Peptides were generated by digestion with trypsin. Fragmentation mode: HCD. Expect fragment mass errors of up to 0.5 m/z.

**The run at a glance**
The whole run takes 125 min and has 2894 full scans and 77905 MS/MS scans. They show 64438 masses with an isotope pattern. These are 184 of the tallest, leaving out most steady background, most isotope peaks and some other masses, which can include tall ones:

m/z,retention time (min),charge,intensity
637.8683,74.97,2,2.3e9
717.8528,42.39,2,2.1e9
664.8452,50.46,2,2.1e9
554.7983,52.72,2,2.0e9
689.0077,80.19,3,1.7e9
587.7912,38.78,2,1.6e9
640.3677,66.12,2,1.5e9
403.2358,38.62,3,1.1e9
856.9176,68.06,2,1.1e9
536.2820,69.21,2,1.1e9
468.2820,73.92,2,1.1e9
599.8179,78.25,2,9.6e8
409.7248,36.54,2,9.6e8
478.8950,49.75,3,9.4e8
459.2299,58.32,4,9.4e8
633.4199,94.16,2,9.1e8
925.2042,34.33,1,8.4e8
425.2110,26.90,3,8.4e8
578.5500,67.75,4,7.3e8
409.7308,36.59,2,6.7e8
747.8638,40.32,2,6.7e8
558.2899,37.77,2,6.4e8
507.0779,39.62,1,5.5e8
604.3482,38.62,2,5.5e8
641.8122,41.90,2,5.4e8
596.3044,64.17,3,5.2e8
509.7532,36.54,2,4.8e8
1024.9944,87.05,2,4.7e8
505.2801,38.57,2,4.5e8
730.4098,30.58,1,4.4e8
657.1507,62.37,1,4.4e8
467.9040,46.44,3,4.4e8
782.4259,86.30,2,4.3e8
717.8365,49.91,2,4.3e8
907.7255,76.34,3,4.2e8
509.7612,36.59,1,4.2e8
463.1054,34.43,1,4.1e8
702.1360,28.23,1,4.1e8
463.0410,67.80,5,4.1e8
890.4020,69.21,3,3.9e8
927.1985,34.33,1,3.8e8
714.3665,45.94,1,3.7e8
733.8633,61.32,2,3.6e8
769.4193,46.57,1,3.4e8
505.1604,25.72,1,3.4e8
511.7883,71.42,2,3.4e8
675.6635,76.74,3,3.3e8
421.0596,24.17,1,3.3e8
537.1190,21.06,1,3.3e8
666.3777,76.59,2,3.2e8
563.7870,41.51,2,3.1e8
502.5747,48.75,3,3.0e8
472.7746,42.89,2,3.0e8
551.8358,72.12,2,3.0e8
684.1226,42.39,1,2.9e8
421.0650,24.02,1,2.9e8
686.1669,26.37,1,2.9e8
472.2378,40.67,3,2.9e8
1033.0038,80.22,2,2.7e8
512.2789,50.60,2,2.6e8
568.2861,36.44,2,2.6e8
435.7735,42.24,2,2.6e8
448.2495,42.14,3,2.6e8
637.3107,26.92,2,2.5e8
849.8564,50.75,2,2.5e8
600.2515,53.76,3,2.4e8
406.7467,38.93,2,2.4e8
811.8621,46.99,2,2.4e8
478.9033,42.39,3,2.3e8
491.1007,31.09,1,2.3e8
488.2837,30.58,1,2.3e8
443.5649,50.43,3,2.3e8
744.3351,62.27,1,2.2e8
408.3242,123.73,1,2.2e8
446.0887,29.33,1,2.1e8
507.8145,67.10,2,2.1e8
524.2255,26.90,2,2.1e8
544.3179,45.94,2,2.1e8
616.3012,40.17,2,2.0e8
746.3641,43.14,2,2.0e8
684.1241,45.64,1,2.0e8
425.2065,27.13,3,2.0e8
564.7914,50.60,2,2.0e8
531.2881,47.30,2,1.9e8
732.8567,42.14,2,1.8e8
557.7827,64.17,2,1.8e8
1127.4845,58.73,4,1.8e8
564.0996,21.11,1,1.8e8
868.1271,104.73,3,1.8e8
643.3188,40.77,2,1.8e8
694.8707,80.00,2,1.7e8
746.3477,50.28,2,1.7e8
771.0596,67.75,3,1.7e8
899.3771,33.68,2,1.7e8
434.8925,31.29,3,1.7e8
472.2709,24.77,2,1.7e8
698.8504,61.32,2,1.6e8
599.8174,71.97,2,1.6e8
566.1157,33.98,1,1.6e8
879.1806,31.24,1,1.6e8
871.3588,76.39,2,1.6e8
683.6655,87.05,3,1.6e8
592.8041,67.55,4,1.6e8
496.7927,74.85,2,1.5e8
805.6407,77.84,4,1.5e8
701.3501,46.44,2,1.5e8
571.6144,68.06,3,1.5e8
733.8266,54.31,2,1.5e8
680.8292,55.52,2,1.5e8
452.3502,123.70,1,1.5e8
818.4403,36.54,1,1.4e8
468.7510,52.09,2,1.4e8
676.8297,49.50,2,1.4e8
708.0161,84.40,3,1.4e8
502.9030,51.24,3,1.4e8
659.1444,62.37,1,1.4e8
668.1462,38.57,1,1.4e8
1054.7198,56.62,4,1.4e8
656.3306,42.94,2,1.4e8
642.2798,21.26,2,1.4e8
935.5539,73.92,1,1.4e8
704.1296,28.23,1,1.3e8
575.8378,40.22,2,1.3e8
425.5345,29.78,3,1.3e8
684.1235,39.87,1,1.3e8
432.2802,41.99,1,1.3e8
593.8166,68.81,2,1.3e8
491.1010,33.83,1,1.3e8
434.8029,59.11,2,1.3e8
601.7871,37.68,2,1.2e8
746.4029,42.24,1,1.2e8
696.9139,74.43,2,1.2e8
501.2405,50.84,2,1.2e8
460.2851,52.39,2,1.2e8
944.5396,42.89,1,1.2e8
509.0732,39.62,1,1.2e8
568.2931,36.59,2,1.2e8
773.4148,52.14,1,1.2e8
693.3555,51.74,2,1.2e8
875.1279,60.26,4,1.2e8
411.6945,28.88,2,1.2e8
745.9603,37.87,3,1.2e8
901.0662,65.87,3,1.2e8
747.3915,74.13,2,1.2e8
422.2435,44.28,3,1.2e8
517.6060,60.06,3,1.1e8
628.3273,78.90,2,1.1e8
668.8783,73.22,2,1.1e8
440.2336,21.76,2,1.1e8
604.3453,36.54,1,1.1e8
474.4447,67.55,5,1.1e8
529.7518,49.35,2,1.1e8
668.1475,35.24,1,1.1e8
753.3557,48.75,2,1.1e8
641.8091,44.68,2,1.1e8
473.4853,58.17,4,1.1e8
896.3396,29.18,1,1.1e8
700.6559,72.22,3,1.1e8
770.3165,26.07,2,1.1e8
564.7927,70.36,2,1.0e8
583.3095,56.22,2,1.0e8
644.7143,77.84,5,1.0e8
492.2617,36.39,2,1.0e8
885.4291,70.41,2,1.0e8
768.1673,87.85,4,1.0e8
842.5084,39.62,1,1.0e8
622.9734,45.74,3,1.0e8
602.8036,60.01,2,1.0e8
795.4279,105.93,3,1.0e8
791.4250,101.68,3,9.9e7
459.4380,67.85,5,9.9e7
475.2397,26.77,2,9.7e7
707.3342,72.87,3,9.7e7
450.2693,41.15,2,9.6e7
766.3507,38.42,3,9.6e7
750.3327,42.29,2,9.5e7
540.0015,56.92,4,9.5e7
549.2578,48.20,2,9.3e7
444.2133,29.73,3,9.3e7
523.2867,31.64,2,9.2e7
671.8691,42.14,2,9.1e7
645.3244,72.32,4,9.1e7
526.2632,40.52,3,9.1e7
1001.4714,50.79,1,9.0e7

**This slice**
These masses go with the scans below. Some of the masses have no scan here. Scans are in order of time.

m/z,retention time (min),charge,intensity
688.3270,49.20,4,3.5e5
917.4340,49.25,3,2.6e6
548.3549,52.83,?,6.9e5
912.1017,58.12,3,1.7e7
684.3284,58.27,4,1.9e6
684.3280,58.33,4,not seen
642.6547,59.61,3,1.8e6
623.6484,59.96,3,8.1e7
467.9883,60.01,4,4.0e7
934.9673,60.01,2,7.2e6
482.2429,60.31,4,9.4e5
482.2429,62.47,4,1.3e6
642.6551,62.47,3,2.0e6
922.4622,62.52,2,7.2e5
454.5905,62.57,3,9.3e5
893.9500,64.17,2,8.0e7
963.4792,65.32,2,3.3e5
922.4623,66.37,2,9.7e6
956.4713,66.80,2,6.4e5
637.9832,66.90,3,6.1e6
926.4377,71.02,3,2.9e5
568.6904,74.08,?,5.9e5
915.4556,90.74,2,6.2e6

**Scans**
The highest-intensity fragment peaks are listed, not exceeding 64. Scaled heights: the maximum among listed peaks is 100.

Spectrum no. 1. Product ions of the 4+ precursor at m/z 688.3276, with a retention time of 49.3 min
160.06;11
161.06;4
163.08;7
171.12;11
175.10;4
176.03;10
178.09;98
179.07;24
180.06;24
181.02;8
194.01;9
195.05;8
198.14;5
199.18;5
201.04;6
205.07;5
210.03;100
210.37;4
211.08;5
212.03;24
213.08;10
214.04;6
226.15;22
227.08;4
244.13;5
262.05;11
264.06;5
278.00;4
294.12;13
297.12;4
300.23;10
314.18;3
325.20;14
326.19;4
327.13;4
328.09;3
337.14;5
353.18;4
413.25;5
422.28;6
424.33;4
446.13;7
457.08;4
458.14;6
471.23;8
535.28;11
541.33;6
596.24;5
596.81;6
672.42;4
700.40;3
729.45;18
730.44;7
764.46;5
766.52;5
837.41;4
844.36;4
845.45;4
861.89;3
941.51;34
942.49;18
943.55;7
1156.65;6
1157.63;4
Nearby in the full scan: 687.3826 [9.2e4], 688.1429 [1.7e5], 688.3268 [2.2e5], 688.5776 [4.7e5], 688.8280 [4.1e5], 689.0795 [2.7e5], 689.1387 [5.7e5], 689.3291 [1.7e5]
Identified fragments: 171.12: b2; 175.10: y1; 244.13: y2-H2O; 262.05: y2; 300.23: b3; 413.25: b4; 422.28: y3; 471.23: y8²⁺; 535.28: y4; 541.33: b5; 672.42: y5; 729.45: y6; 730.44: y6 M+1; 766.52: b7; 844.36: y7; 845.45: y14²⁺; 941.51: y8; 942.49: y8 M+1; 1156.65: y10; 1157.63: y10 M+1
Plausible peptides:
1. VAELQPQVVPQM[Oxidation]EESQPDGHLC[Carbamidomethyl]SR | 99%

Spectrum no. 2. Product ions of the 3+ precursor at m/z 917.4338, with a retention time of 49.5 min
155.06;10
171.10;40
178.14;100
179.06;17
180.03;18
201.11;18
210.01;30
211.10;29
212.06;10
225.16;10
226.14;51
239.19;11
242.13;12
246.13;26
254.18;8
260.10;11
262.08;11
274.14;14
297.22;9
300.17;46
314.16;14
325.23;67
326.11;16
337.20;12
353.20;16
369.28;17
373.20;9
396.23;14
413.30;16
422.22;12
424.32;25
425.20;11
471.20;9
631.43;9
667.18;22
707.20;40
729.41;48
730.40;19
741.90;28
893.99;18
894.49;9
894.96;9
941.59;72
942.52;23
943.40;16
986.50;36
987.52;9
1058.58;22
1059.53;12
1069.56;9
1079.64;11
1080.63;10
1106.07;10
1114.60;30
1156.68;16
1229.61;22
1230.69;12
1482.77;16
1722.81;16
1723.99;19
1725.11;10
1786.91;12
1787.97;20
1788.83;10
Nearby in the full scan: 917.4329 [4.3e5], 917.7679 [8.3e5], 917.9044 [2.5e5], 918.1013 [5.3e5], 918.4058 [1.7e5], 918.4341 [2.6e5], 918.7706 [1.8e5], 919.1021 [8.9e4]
Same neutral mass as scan 1, in a different charge state and at about the same time. Shared peaks include scan 1's b3, b4, y2, y3, y6, y8, y8²⁺ and y10.
Identified fragments: 171.10: b2; 262.08: y2; 300.17: b3; 413.30: b4; 422.22: y3; 471.20: y8²⁺; 729.41: y6; 730.40: y6 M+1; 893.99: y15²⁺; 941.59: y8; 942.52: y8 M+1; 1069.56: y9; 1156.68: y10; 1786.91: y15
Plausible peptides:
1. VAELQPQVVPQM[Oxidation]EESQPDGHLC[Carbamidomethyl]SR | 90%

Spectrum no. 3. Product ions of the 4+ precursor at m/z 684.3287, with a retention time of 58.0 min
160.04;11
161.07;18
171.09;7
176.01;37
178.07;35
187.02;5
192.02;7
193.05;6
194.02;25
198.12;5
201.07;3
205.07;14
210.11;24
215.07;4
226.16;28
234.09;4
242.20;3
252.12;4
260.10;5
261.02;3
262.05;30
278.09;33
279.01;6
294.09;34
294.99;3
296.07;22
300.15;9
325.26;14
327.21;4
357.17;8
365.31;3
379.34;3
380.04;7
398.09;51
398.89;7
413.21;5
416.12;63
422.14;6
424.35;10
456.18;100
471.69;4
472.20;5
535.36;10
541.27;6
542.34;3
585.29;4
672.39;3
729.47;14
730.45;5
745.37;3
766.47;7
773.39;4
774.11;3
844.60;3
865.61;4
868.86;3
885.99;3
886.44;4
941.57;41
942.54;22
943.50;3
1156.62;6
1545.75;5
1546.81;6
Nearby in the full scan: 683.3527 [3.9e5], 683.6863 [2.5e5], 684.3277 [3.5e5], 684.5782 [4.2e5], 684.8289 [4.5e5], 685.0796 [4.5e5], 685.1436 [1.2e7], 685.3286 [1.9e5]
Compared with scan 2, this peptide measures about 15.99 Da lighter. Shared peaks include that scan's b2, b3, b4, y2, y3, y6, y8 and y10. Shifted by that mass, divided by the ion's charge: that scan's y15²⁺ to 885.99.
Identified fragments: 171.09: b2; 262.05: y2; 300.15: b3; 365.31: y6²⁺; 413.21: b4; 422.14: y3; 535.36: y4; 541.27: b5; 672.39: y5; 729.47: y6; 730.45: y6 M+1; 766.47: b7; 773.39: y13²⁺; 844.60: y7; 865.61: b8; 885.99: y15²⁺; 941.57: y8; 942.54: y8 M+1; 1156.62: y10; 1545.75: y13; 1546.81: y13 M+1
Plausible peptides:
1. VAELQPQVVPQMEESQPDGHLC[Carbamidomethyl]SR | 99%

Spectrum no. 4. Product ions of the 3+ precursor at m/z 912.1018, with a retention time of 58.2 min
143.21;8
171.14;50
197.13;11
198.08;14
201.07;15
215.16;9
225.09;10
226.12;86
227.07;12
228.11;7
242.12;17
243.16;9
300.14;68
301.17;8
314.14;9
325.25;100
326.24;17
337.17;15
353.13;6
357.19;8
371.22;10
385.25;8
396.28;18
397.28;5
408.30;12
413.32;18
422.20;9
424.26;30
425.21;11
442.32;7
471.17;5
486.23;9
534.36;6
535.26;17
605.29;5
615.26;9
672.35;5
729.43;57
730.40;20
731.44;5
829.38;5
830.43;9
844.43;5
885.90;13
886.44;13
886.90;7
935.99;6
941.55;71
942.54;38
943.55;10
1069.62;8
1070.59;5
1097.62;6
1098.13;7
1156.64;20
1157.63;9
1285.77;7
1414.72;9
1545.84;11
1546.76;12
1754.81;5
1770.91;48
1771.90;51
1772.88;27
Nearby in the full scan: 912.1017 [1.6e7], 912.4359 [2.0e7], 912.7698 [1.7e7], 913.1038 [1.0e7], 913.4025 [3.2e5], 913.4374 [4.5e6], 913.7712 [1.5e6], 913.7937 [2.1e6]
Same neutral mass as scan 3, at another charge and at about the same time. Recurring here: scan 3's y4, y5, y6, y7, y8, y10, y13 and y15²⁺.
Identified fragments: 143.21: a2; 171.14: b2; 300.14: b3; 385.25: a4; 413.32: b4; 422.20: y3; 471.17: y8²⁺; 535.26: y4; 672.35: y5; 729.43: y6; 730.40: y6 M+1; 844.43: y7; 885.90: y15²⁺; 941.55: y8; 942.54: y8 M+1; 1069.62: y9; 1070.59: y9 M+1; 1097.62: y19²⁺; 1156.64: y10; 1157.63: y10 M+1; 1285.77: y11; 1414.72: y12; 1545.84: y13; 1546.76: y13 M+1; 1770.91: y15; 1771.90: y15 M+1
Plausible peptides:
1. VAELQPQVVPQMEESQPDGHLC[Carbamidomethyl]SR | 99%

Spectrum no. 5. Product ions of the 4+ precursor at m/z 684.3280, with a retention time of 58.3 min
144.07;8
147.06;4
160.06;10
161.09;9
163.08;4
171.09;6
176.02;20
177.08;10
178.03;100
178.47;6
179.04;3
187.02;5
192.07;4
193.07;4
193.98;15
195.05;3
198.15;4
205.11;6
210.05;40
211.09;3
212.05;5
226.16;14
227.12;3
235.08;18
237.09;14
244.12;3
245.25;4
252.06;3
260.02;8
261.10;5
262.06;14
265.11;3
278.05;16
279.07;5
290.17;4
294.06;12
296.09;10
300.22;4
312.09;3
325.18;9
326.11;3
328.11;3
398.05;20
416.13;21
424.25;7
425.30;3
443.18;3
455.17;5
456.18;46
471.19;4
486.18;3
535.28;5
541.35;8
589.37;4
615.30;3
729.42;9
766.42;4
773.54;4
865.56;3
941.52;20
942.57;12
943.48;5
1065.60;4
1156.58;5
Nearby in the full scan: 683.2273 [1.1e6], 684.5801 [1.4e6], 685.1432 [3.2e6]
The same neutral mass as scan 4, in a different charge state and at about the same time. The peaks in common include scan 4's b2, b3, y6, y8 and y10.
Identified fragments: 171.09: b2; 244.12: y2-H2O; 245.25: y2-NH3; 262.06: y2; 300.22: b3; 541.35: b5; 729.42: y6; 766.42: b7; 773.54: y13²⁺; 865.56: b8; 941.52: y8; 942.57: y8 M+1; 1156.58: y10
Plausible peptides:
1. VAELQPQVVPQMEESQPDGHLC[Carbamidomethyl]SR | 90%

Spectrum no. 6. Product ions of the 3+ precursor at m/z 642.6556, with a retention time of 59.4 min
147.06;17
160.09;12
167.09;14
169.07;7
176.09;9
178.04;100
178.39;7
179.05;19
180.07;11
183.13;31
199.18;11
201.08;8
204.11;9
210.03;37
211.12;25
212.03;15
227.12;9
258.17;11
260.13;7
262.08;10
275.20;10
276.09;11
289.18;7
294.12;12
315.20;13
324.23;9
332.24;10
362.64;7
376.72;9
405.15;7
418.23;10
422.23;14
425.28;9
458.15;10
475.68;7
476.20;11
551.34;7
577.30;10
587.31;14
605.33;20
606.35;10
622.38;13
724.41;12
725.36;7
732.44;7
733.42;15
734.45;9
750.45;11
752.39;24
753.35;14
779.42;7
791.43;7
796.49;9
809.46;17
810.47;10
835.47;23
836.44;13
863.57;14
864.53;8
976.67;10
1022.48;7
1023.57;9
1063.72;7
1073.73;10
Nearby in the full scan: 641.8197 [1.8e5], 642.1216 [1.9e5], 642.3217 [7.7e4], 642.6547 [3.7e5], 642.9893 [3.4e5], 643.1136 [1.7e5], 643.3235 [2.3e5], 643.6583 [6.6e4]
Identified fragments: 147.06: y1; 258.17: y2-NH3; 275.20: y2; 332.24: b2; 376.72: b6²⁺; 422.23: y3; 475.68: b8²⁺; 551.34: y4; 577.30: a5; 587.31: b5-H2O; 605.33: b5; 606.35: b5 M+1; 622.38: y5; 724.41: a6; 732.44: y6-H2O; 733.42: y6-NH3; 734.45: y6-NH3 M+1; 750.45: y6; 752.39: b6; 753.35: b6 M+1; 835.47: b7-H2O; 836.44: b7-H2O M+1; 863.57: y7; 864.53: y7 M+1; 976.67: y8; 1063.72: b9; 1073.73: y9
Plausible peptides:
1. [Carbamidomethyl]-HHGSEFTPLLQAEFQK | 25%
2. H[Carbamidomethyl]HGSEFTPLLQAEFQK | 25%
3. HH[Carbamidomethyl]GSEFTPLLQAEFQK | 20%

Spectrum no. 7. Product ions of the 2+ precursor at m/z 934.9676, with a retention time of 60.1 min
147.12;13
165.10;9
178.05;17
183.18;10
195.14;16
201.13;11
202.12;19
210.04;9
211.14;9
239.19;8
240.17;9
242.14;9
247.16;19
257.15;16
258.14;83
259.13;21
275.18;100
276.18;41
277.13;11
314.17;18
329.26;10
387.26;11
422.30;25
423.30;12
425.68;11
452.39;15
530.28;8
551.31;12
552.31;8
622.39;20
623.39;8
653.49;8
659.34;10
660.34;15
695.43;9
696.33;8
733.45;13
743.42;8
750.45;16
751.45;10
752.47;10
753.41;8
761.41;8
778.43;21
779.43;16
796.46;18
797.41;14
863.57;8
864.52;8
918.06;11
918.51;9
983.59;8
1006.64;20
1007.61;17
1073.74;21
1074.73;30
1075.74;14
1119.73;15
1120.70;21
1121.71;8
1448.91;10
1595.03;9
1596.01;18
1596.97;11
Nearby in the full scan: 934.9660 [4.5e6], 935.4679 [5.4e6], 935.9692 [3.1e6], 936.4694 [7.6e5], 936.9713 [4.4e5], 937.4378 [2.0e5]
Identified fragments: 147.12: y1; 247.16: a2; 257.15: b2-H2O or y2-H2O; 258.14: y2-NH3 or b2-NH3; 275.18: y2 or b2; 314.17: b3-H2O; 422.30: y3; 530.28: b5-H2O; 551.31: y4; 622.39: y5; 623.39: y5 M+1; 695.43: b6; 733.45: y6-NH3; 750.45: y6; 751.45: y6 M+1; 778.43: b7-H2O; 796.46: b7; 863.57: y7; 1006.64: b9; 1073.74: y9; 1119.73: b10; 1595.03: y14 or b14
Plausible peptides:
1. HHGSEFTPLLQAEFQK | 99%

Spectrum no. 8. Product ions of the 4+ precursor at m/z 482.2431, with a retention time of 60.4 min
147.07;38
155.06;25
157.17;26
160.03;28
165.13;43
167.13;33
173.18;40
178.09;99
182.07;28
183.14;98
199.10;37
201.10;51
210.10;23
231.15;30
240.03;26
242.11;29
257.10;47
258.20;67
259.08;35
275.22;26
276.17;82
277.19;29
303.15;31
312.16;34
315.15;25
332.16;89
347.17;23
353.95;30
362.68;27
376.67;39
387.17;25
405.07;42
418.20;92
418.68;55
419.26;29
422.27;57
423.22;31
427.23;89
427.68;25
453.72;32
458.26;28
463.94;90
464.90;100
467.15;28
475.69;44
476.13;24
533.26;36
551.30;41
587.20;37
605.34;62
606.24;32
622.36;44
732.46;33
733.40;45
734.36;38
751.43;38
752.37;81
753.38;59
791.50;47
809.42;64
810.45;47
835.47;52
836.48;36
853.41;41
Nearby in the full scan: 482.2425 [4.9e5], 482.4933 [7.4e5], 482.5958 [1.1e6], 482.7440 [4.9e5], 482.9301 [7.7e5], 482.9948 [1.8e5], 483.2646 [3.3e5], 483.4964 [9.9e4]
Against scan 7, this peptide measures about 57.02 Da heavier. Recurring here: scan 7's y1, y3, y4 and y5. Moved by the same mass: that scan's b6 to 752.37, b7 to 853.41.
Identified fragments: 147.07: y1; 167.13: a1; 275.22: y2; 303.15: b5²⁺; 315.15: b2-NH3; 332.16: b2; 376.67: b6²⁺; 422.27: y3; 427.23: b7²⁺; 458.26: b4-H2O; 475.69: b8²⁺; 551.30: y4; 622.36: y5; 752.37: b6; 853.41: b7
Plausible peptides:
1. [Carbamidomethyl]-HHGSEFTPLLQAEFQK | 60%
2. H[Carbamidomethyl]HGSEFTPLLQAEFQK | 5%
3. HH[Carbamidomethyl]GSEFTPLLQAEFQK | 5%

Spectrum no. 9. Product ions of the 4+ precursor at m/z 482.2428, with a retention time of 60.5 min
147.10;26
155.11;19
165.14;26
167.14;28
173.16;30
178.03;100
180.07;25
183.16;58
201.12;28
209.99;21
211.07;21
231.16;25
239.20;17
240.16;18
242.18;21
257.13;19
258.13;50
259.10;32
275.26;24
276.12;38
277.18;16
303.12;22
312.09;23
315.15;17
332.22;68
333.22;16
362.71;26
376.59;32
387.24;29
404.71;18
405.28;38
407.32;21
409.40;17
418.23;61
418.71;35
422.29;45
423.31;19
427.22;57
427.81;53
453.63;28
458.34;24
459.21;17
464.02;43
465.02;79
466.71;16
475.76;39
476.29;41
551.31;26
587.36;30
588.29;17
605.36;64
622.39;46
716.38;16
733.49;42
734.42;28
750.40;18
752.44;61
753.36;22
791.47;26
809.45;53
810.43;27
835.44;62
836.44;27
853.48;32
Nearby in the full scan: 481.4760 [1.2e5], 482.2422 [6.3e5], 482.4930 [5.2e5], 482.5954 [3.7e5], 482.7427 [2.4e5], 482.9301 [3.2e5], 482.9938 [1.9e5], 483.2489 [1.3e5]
Against scan 7, this peptide measures about 57.02 Da heavier. The peaks in common include that scan's y1, y3, y4, y5 and y6. Moved by the same mass: scan 7's b6 to 752.44, b7 to 853.48.
Identified fragments: 147.10: y1; 275.26: y2; 332.22: b2; 422.29: y3; 427.22: b7²⁺; 475.76: b8²⁺; 476.29: b4; 551.31: y4; 605.36: b5; 622.39: y5; 750.40: y6; 752.44: b6; 753.36: b6 M+1; 835.44: b7-H2O; 836.44: b7-H2O M+1; 853.48: b7
Plausible peptides:
1. [Carbamidomethyl]-HHGSEFTPLLQAEFQK | 50%
2. H[Carbamidomethyl]HGSEFTPLLQAEFQK | 10%
3. HH[Carbamidomethyl]GSEFTPLLQAEFQK | 10%

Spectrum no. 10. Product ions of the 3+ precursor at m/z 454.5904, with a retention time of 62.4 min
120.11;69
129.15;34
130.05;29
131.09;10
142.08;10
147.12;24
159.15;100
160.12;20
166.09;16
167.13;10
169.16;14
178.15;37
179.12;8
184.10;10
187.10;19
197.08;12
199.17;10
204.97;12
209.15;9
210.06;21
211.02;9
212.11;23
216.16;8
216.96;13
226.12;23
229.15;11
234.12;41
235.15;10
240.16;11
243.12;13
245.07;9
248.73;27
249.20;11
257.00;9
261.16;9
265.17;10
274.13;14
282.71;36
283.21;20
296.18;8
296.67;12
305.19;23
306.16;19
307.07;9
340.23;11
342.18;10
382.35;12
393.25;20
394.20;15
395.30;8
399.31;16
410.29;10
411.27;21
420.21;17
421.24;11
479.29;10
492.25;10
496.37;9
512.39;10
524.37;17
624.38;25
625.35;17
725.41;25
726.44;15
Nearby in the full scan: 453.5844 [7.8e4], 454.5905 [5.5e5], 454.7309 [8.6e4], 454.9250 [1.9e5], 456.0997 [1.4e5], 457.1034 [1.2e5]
Identified fragments: 120.11: imm. F; 129.15: y1-H2O; 147.12: y1; 159.15: imm. W; 184.10: a2; 212.11: b2; 216.16: y2-H2O; 234.12: y2; 340.23: b3; 393.25: b4-H2O; 411.27: b4; 420.21: y3; 524.37: b5; 624.38: y5; 725.41: y6; 726.44: y6 M+1
Plausible peptides:
1. PNKALITGFWSK | 99%

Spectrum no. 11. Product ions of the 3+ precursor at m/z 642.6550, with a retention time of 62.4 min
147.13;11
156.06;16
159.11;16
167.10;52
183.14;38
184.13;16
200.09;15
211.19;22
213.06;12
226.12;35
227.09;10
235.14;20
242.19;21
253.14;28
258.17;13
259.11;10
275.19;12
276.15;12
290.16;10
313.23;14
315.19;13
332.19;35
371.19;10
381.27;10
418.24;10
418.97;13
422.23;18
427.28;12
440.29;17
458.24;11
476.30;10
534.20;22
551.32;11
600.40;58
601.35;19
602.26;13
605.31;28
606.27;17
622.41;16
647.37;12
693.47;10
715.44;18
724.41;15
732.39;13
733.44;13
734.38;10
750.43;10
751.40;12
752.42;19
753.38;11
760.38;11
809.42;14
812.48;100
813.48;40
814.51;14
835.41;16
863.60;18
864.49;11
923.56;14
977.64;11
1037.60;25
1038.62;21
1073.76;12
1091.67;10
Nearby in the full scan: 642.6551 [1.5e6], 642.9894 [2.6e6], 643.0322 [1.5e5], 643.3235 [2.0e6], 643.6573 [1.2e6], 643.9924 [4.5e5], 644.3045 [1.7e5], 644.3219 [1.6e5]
Identified fragments: 147.13: y1; 258.17: y2-NH3; 275.19: y2; 332.19: b2; 371.19: b3-H2O; 422.23: y3; 427.28: b7²⁺; 458.24: b4-H2O; 476.30: b4; 551.32: y4; 605.31: b5; 622.41: y5; 732.39: y6-H2O; 733.44: y6-NH3; 750.43: y6; 752.42: b6; 753.38: b6 M+1; 835.41: b7-H2O; 863.60: y7; 864.49: y7 M+1; 1073.76: y9
Plausible peptides:
1. HH[Carbamidomethyl]GSEFTPLLQAEFQK | 40%
2. H[Carbamidomethyl]HGSEFTPLLQAEFQK | 25%
3. [Carbamidomethyl]-HHGSEFTPLLQAEFQK | 10%

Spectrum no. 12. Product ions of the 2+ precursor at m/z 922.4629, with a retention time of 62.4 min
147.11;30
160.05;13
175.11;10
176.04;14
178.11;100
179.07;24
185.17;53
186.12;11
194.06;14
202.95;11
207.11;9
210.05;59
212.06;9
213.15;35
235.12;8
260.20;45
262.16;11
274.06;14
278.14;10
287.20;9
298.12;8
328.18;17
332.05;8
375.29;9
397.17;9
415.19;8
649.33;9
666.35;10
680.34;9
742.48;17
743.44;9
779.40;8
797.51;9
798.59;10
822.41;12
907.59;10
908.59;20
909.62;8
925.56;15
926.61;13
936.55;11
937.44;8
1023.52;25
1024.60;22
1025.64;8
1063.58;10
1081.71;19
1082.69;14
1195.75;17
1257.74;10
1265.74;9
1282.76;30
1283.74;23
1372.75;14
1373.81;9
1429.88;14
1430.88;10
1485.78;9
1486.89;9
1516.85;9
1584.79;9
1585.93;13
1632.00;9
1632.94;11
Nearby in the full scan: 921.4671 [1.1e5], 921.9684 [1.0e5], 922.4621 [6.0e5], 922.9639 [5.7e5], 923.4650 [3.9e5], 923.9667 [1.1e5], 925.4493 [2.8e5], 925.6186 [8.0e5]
Identified fragments: 147.11: y1; 185.17: a2; 213.15: b2; 260.20: y2; 328.18: b3; 375.29: y3; 397.17: b4-H2O; 415.19: b4; 649.33: b6; 779.40: y6-H2O; 797.51: y6; 907.59: y7-H2O; 908.59: y7-NH3; 909.62: y7-NH3 M+1; 925.56: y7; 1063.58: y9-H2O; 1081.71: y9; 1082.69: y9 M+1; 1195.75: y10; 1265.74: y11-NH3; 1282.76: y11; 1283.74: y11 M+1; 1429.88: y12; 1430.88: y12 M+1; 1516.85: y13; 1584.79: b14; 1632.00: y14
Plausible peptides:
1. VLDSFSNGVQH[Carbamidomethyl]LDDLK | 55%
2. VLDSFSNGVQHLD[Carbamidomethyl]DLK | 15%

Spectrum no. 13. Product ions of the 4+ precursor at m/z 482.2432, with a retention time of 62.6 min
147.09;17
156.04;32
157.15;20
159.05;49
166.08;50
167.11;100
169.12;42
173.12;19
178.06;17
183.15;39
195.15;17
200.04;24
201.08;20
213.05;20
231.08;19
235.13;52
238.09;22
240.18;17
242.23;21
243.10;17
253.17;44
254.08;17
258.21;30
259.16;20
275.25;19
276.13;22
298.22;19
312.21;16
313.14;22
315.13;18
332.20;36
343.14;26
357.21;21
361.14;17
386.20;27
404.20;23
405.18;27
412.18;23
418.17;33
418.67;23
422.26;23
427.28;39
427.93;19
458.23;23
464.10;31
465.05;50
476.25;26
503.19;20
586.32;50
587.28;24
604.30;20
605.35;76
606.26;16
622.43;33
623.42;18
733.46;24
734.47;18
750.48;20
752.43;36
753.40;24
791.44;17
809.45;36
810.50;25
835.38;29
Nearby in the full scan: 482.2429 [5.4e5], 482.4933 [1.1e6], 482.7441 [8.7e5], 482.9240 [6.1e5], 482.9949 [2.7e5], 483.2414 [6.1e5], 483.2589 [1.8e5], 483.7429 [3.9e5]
Identified fragments: 147.09: y1; 167.11: a1; 195.15: b1; 258.21: y2-NH3; 275.25: y2; 332.20: b2; 422.26: y3; 427.28: b7²⁺; 458.23: b4-H2O; 476.25: b4; 605.35: b5; 606.26: b5 M+1; 622.43: y5; 733.46: y6-NH3; 750.48: y6; 752.43: b6
Plausible peptides:
1. [Carbamidomethyl]-HHGSEFTPLLQAEFQK | 50%
2. HH[Carbamidomethyl]GSEFTPLLQAEFQK | 15%
3. H[Carbamidomethyl]HGSEFTPLLQAEFQK | 10%

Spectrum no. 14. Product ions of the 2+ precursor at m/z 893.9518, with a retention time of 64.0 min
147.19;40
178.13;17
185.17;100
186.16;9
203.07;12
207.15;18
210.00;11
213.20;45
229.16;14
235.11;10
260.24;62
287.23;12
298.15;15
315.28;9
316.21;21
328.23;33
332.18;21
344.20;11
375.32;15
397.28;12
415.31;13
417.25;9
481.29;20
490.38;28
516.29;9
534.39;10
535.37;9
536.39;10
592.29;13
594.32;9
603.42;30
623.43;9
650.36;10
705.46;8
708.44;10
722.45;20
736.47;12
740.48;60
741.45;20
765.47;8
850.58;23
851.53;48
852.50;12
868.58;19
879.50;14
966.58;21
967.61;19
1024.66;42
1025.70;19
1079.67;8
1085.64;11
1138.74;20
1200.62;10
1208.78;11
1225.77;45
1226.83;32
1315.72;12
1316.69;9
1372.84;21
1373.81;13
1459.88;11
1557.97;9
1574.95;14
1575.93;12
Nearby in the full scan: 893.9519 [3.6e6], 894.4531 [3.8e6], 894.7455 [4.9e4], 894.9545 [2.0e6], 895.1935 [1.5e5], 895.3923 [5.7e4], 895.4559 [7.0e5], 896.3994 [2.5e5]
Identified fragments: 147.19: y1; 185.17: a2; 213.20: b2; 260.24: y2; 328.23: b3; 375.32: y3; 397.28: b4-H2O; 415.31: b4; 490.38: y4; 534.39: a5; 603.42: y5; 722.45: y6-H2O; 740.48: y6; 741.45: y6 M+1; 850.58: y7-H2O; 851.53: y7-NH3; 852.50: y7-NH3 M+1; 868.58: y7; 967.61: y8; 1024.66: y9; 1025.70: y9 M+1; 1138.74: y10; 1225.77: y11; 1226.83: y11 M+1; 1372.84: y12; 1373.81: y12 M+1; 1459.88: y13; 1574.95: y14; 1575.93: y14 M+1
Plausible peptides:
1. VLDSFSNGVQHLDDLK | 99%

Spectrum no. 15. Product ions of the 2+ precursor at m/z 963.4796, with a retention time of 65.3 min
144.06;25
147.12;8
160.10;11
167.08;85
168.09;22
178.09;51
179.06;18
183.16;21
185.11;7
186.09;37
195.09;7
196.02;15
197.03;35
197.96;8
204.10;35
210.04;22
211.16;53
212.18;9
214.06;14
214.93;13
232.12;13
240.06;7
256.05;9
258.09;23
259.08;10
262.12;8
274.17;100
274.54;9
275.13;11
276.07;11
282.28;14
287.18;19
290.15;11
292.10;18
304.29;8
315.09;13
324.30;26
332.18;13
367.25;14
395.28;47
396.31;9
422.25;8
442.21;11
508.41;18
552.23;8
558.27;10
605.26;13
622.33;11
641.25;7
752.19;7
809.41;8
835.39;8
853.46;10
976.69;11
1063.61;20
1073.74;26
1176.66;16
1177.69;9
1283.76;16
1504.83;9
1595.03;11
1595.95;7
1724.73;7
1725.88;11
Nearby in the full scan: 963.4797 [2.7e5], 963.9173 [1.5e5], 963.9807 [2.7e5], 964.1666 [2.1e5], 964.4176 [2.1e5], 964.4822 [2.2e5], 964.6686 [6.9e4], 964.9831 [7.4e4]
Identified fragments: 147.12: y1; 167.08: a1; 195.09: b1; 304.29: a2; 332.18: b2; 422.25: y3; 605.26: b5; 622.33: y5; 752.19: b6; 835.39: b7-H2O; 853.46: b7; 976.69: y8; 1063.61: b9; 1073.74: y9; 1176.66: b10; 1177.69: b10 M+1; 1504.83: b13; 1595.03: y14; 1595.95: y14 M+1
Plausible peptides:
1. [Carbamidomethyl]-HHGSEFTPLLQAEFQK | 35%
2. H[Carbamidomethyl]HGSEFTPLLQAEFQK | 35%
3. HH[Carbamidomethyl]GSEFTPLLQAEFQK | 15%

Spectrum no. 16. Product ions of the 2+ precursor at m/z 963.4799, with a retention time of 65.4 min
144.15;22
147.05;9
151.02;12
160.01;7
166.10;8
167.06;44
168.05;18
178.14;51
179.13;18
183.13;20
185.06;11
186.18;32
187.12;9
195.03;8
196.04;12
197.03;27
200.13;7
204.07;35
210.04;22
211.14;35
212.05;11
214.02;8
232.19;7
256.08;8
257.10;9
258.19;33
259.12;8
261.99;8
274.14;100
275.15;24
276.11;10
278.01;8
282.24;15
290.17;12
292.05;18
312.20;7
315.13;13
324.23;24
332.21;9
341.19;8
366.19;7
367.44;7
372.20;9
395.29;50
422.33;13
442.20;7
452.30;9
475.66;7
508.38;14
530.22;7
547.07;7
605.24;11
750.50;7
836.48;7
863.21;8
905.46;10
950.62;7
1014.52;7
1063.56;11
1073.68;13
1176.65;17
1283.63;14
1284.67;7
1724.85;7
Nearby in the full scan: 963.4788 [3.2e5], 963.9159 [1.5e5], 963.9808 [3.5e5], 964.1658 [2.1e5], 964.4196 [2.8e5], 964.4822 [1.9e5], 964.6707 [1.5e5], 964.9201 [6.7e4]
Identified fragments: 147.05: y1; 167.06: a1; 195.03: b1; 257.10: y2-H2O; 258.19: y2-NH3; 332.21: b2; 422.33: y3; 605.24: b5; 750.50: y6; 836.48: b7-NH3; 950.62: b8; 1063.56: b9; 1073.68: y9; 1176.65: b10
Plausible peptides:
1. [Carbamidomethyl]-HHGSEFTPLLQAEFQK | 20%
2. H[Carbamidomethyl]HGSEFTPLLQAEFQK | 15%
3. HH[Carbamidomethyl]GSEFTPLLQAEFQK | 5%

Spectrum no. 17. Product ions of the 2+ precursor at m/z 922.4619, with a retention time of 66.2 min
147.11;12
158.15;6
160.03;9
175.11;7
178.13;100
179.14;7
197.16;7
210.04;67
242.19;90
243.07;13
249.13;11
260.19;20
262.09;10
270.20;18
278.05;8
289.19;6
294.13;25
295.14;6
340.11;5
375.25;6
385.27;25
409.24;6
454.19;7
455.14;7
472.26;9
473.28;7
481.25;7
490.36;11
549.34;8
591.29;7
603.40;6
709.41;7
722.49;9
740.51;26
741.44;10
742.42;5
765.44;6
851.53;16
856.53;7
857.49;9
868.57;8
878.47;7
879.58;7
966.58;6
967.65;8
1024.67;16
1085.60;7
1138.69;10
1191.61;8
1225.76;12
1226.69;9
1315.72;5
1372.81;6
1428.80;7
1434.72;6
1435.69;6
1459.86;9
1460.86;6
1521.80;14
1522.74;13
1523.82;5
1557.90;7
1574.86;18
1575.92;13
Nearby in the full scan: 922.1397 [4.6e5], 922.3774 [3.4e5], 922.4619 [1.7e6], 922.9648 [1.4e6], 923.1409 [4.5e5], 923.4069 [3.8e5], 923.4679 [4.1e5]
Against scan 14, the neutral mass is about 57.02 Da heavier. The peaks in common include scan 14's y7, y8, y9, y10, y11, y12, y13 and y14. Moved by the same mass: that scan's b2 to 270.20, b3 to 385.27, b4 to 472.26.
Identified fragments: 147.11: y1; 242.19: a2; 260.19: y2; 270.20: b2; 375.25: y3; 385.27: b3; 454.19: b4-H2O; 472.26: b4; 490.36: y4; 591.29: a5; 603.40: y5; 722.49: y6-H2O; 740.51: y6; 741.44: y6 M+1; 851.53: y7-NH3; 868.57: y7; 967.65: y8; 1024.67: y9; 1138.69: y10; 1225.76: y11; 1226.69: y11 M+1; 1372.81: y12; 1459.86: y13; 1460.86: y13 M+1; 1557.90: y14-NH3; 1574.86: y14; 1575.92: y14 M+1
Plausible peptides:
1. [Carbamidomethyl]-VLDSFSNGVQHLDDLK | 75%

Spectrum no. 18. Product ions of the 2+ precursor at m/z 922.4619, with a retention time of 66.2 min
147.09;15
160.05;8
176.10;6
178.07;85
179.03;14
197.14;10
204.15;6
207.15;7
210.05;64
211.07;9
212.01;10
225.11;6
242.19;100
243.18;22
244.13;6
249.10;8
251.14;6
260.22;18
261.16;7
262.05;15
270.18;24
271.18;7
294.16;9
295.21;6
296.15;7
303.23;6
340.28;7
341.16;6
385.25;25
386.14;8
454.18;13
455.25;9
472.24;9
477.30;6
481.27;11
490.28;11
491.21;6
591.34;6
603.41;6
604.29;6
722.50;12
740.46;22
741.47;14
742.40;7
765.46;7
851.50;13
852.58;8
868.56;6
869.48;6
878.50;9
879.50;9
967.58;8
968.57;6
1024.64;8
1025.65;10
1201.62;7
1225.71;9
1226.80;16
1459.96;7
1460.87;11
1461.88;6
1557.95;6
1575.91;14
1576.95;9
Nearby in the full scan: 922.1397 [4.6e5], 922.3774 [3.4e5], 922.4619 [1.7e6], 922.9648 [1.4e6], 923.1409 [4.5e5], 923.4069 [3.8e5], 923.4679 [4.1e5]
Compared with scan 14, the neutral mass is about 57.02 Da heavier. Shared peaks include scan 14's y2, y4, y5, y6, y7, y8, y9 and y11. Shifted by that mass: scan 14's b2 to 270.18, b3 to 385.25, b4 to 472.24.
Identified fragments: 147.09: y1; 242.19: a2; 260.22: y2; 270.18: b2; 385.25: b3; 386.14: b3 M+1; 454.18: b4-H2O; 472.24: b4; 490.28: y4; 591.34: a5; 603.41: y5; 604.29: y11-H2O²⁺; 722.50: y6-H2O; 740.46: y6; 851.50: y7-NH3; 852.58: y7-NH3 M+1; 868.56: y7; 967.58: y8; 968.57: y8 M+1; 1024.64: y9; 1225.71: y11
Plausible peptides:
1. [Carbamidomethyl]-VLDSFSNGVQHLDDLK | 75%

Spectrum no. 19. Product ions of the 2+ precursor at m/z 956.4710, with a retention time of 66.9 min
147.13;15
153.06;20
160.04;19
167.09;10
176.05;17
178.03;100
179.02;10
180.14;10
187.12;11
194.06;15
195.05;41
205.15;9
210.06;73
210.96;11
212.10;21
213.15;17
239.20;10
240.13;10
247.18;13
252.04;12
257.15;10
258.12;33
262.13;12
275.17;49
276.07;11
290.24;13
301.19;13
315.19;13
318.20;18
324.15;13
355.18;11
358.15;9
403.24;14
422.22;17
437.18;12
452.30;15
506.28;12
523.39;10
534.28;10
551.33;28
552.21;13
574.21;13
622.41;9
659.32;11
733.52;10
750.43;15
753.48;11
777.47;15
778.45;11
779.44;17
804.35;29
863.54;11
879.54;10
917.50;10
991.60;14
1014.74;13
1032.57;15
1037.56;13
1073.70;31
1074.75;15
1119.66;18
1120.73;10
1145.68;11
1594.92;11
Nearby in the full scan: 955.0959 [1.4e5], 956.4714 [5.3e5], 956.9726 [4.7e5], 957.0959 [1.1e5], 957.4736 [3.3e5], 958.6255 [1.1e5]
Compared with scan 7, this peptide measures about 43.01 Da heavier. Shared peaks include scan 7's y1, y3, y4, y5, y6, y7 and y9.
Identified fragments: 147.13: y1; 153.06: a1; 257.15: y2-H2O; 258.12: y2-NH3; 275.17: y2; 290.24: a2; 318.20: b2; 422.22: y3; 534.28: y4-NH3; 551.33: y4; 552.21: y4 M+1; 622.41: y5; 750.43: y6; 863.54: y7; 1073.70: y9; 1074.75: y9 M+1; 1594.92: y14
Plausible peptides:
1. [Carbamyl]-HHGSEFTPLLQAEFQK | 80%

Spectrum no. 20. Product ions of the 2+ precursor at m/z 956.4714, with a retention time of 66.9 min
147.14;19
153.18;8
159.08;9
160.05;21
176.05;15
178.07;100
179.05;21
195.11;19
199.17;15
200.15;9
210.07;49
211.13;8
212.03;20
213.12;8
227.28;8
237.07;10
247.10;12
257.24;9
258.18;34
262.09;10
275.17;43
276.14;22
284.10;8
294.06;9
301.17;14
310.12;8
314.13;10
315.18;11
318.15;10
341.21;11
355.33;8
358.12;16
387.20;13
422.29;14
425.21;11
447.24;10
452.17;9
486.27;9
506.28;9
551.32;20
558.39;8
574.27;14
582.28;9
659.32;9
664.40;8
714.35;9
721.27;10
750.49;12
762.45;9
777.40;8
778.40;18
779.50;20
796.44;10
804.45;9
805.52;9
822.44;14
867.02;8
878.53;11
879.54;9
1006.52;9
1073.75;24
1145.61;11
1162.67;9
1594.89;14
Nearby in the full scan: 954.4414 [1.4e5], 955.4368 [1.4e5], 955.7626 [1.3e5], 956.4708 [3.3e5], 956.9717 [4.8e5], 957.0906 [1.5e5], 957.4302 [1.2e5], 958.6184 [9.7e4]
Identified fragments: 147.14: y1; 153.18: a1; 257.24: y2-H2O; 258.18: y2-NH3; 275.17: y2; 318.15: b2; 422.29: y3; 551.32: y4; 750.49: y6; 1073.75: y9; 1162.67: b10; 1594.89: y14
Plausible peptides:
1. [Carbamyl]-HHGSEFTPLLQAEFQK | 35%

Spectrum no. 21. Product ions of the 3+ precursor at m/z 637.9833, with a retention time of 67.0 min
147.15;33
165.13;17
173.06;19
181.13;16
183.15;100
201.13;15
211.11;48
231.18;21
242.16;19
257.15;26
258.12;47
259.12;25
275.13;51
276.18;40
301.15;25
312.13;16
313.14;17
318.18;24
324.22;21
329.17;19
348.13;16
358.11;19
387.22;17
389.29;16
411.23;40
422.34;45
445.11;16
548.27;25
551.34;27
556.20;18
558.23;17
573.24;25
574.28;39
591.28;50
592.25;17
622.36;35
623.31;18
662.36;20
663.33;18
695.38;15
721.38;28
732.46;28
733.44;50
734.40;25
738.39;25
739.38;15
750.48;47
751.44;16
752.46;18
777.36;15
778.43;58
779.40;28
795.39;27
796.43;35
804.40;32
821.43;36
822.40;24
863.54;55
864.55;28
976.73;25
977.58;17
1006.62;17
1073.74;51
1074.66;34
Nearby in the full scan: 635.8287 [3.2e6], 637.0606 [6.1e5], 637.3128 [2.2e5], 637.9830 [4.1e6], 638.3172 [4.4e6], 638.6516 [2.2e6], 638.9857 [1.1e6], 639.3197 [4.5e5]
Against scan 7, the neutral mass is about 43.01 Da heavier. Recurring here: that scan's y1, y3, y4, y5, y6, y7 and y9. Moved by the same mass: scan 7's b6 to 738.39.
Identified fragments: 147.15: y1; 181.13: b1; 275.13: y2; 313.14: b8³⁺; 318.18: b2; 422.34: y3; 551.34: y4; 573.24: b5-H2O; 591.28: b5; 592.25: b5 M+1; 622.36: y5; 623.31: y5 M+1; 732.46: y6-H2O; 733.44: y6-NH3; 734.40: y6-NH3 M+1; 738.39: b6; 739.38: b6 M+1; 750.48: y6; 751.44: y6 M+1; 821.43: b7-H2O; 822.40: b7-H2O M+1; 863.54: y7; 864.55: y7 M+1; 976.73: y8; 977.58: y8 M+1; 1073.74: y9; 1074.66: y9 M+1
Plausible peptides:
1. [Carbamyl]-HHGSEFTPLLQAEFQK | 85%

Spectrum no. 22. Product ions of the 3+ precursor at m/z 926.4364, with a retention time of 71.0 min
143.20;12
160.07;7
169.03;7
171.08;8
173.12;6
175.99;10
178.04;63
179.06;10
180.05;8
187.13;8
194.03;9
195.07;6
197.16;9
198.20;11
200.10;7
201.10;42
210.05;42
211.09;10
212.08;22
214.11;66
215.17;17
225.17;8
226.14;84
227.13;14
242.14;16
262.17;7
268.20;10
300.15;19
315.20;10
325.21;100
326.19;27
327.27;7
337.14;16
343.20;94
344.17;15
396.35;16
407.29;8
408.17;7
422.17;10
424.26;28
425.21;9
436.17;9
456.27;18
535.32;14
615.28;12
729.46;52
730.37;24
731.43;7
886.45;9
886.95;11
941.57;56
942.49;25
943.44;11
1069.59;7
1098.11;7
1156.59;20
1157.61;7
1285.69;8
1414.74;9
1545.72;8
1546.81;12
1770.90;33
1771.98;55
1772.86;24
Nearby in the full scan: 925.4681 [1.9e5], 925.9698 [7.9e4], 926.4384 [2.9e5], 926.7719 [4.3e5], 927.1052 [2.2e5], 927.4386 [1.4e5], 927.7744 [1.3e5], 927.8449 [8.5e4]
Against scan 3, the neutral mass is about 43.00 Da heavier. Recurring here: scan 3's y2, y3, y4, y6, y8, y10 and y13. Shifted by that mass: scan 3's b2 to 214.11, b3 to 343.20, b4 to 456.27.
Identified fragments: 143.20: b1; 197.16: b2-NH3; 214.11: b2; 262.17: y2; 268.20: y4²⁺; 315.20: a3; 325.21: b3-H2O; 343.20: b3; 422.17: y3; 456.27: b4; 535.32: y4; 729.46: y6; 730.37: y6 M+1; 941.57: y8; 942.49: y8 M+1; 1069.59: y9; 1156.59: y10; 1157.61: y10 M+1; 1285.69: y11; 1414.74: y12; 1545.72: y13; 1770.90: y15
Plausible peptides:
1. [Carbamyl]-VAELQPQVVPQMEESQPDGHLC[Carbamidomethyl]SR | 85%

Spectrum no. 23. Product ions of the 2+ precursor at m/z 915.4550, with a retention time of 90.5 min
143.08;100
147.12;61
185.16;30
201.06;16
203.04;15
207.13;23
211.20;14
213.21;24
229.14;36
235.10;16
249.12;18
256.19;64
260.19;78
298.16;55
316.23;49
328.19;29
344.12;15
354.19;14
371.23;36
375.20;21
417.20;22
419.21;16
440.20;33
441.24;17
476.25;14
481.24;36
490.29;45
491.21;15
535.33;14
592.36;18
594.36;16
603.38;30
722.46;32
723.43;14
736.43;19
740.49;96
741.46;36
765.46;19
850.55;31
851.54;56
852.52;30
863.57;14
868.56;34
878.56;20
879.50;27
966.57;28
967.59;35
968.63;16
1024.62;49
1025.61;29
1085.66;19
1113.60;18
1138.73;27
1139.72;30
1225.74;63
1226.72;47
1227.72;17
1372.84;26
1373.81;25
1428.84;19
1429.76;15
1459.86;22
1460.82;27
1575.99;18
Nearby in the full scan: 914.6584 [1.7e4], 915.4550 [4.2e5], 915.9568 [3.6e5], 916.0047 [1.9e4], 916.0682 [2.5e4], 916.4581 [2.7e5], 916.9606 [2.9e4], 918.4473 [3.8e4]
Compared with scan 14, the neutral mass is about 43.01 Da heavier. The peaks in common include that scan's y6, y7, y8, y9, y10, y11, y12 and y13. Shifted by that mass: scan 14's b2 to 256.19, b3 to 371.23.
Identified fragments: 143.08: b1; 147.12: y1; 256.19: b2; 260.19: y2; 354.19: b3-NH3; 371.23: b3; 375.20: y3; 440.20: b4-H2O; 490.29: y4; 491.21: y4 M+1; 603.38: y5; 722.46: y6-H2O; 740.49: y6; 741.46: y6 M+1; 863.57: b8; 868.56: y7; 967.59: y8; 968.63: y8 M+1; 1024.62: y9; 1025.61: y9 M+1; 1138.73: y10; 1225.74: y11; 1226.72: y11 M+1; 1372.84: y12; 1373.81: y12 M+1; 1459.86: y13
Plausible peptides:
1. [Carbamyl]-VLDSFSNGVQHLDDLK | 90%

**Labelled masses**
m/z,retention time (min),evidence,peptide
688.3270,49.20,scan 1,VAELQPQVVPQM[Oxidation]EESQPDGHLC[Carbamidomethyl]SR
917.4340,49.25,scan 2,VAELQPQVVPQM[Oxidation]EESQPDGHLC[Carbamidomethyl]SR
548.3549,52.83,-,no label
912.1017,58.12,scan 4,VAELQPQVVPQMEESQPDGHLC[Carbamidomethyl]SR
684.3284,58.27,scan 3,VAELQPQVVPQMEESQPDGHLC[Carbamidomethyl]SR
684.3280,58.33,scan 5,VAELQPQVVPQMEESQPDGHLC[Carbamidomethyl]SR
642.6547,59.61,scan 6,[Carbamidomethyl]-HHGSEFTPLLQAEFQK (only a guess)
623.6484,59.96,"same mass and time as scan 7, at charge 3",HHGSEFTPLLQAEFQK
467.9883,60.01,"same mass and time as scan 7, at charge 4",HHGSEFTPLLQAEFQK
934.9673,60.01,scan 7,HHGSEFTPLLQAEFQK
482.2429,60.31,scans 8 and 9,[Carbamidomethyl]-HHGSEFTPLLQAEFQK (uncertain)
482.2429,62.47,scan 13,[Carbamidomethyl]-HHGSEFTPLLQAEFQK (only a guess)
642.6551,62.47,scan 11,HH[Carbamidomethyl]GSEFTPLLQAEFQK (only a guess)
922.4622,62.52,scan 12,VLDSFSNGVQH[Carbamidomethyl]LDDLK (uncertain)
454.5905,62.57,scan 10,PNKALITGFWSK
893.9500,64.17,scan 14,VLDSFSNGVQHLDDLK
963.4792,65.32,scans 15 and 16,[Carbamidomethyl]-HHGSEFTPLLQAEFQK (site uncertain)
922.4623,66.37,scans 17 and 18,[Carbamidomethyl]-VLDSFSNGVQHLDDLK (uncertain)
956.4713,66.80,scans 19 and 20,[Carbamyl]-HHGSEFTPLLQAEFQK (uncertain)
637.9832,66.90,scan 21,[Carbamyl]-HHGSEFTPLLQAEFQK
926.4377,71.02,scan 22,[Carbamyl]-VAELQPQVVPQMEESQPDGHLC[Carbamidomethyl]SR
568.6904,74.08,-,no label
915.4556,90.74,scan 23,[Carbamyl]-VLDSFSNGVQHLDDLK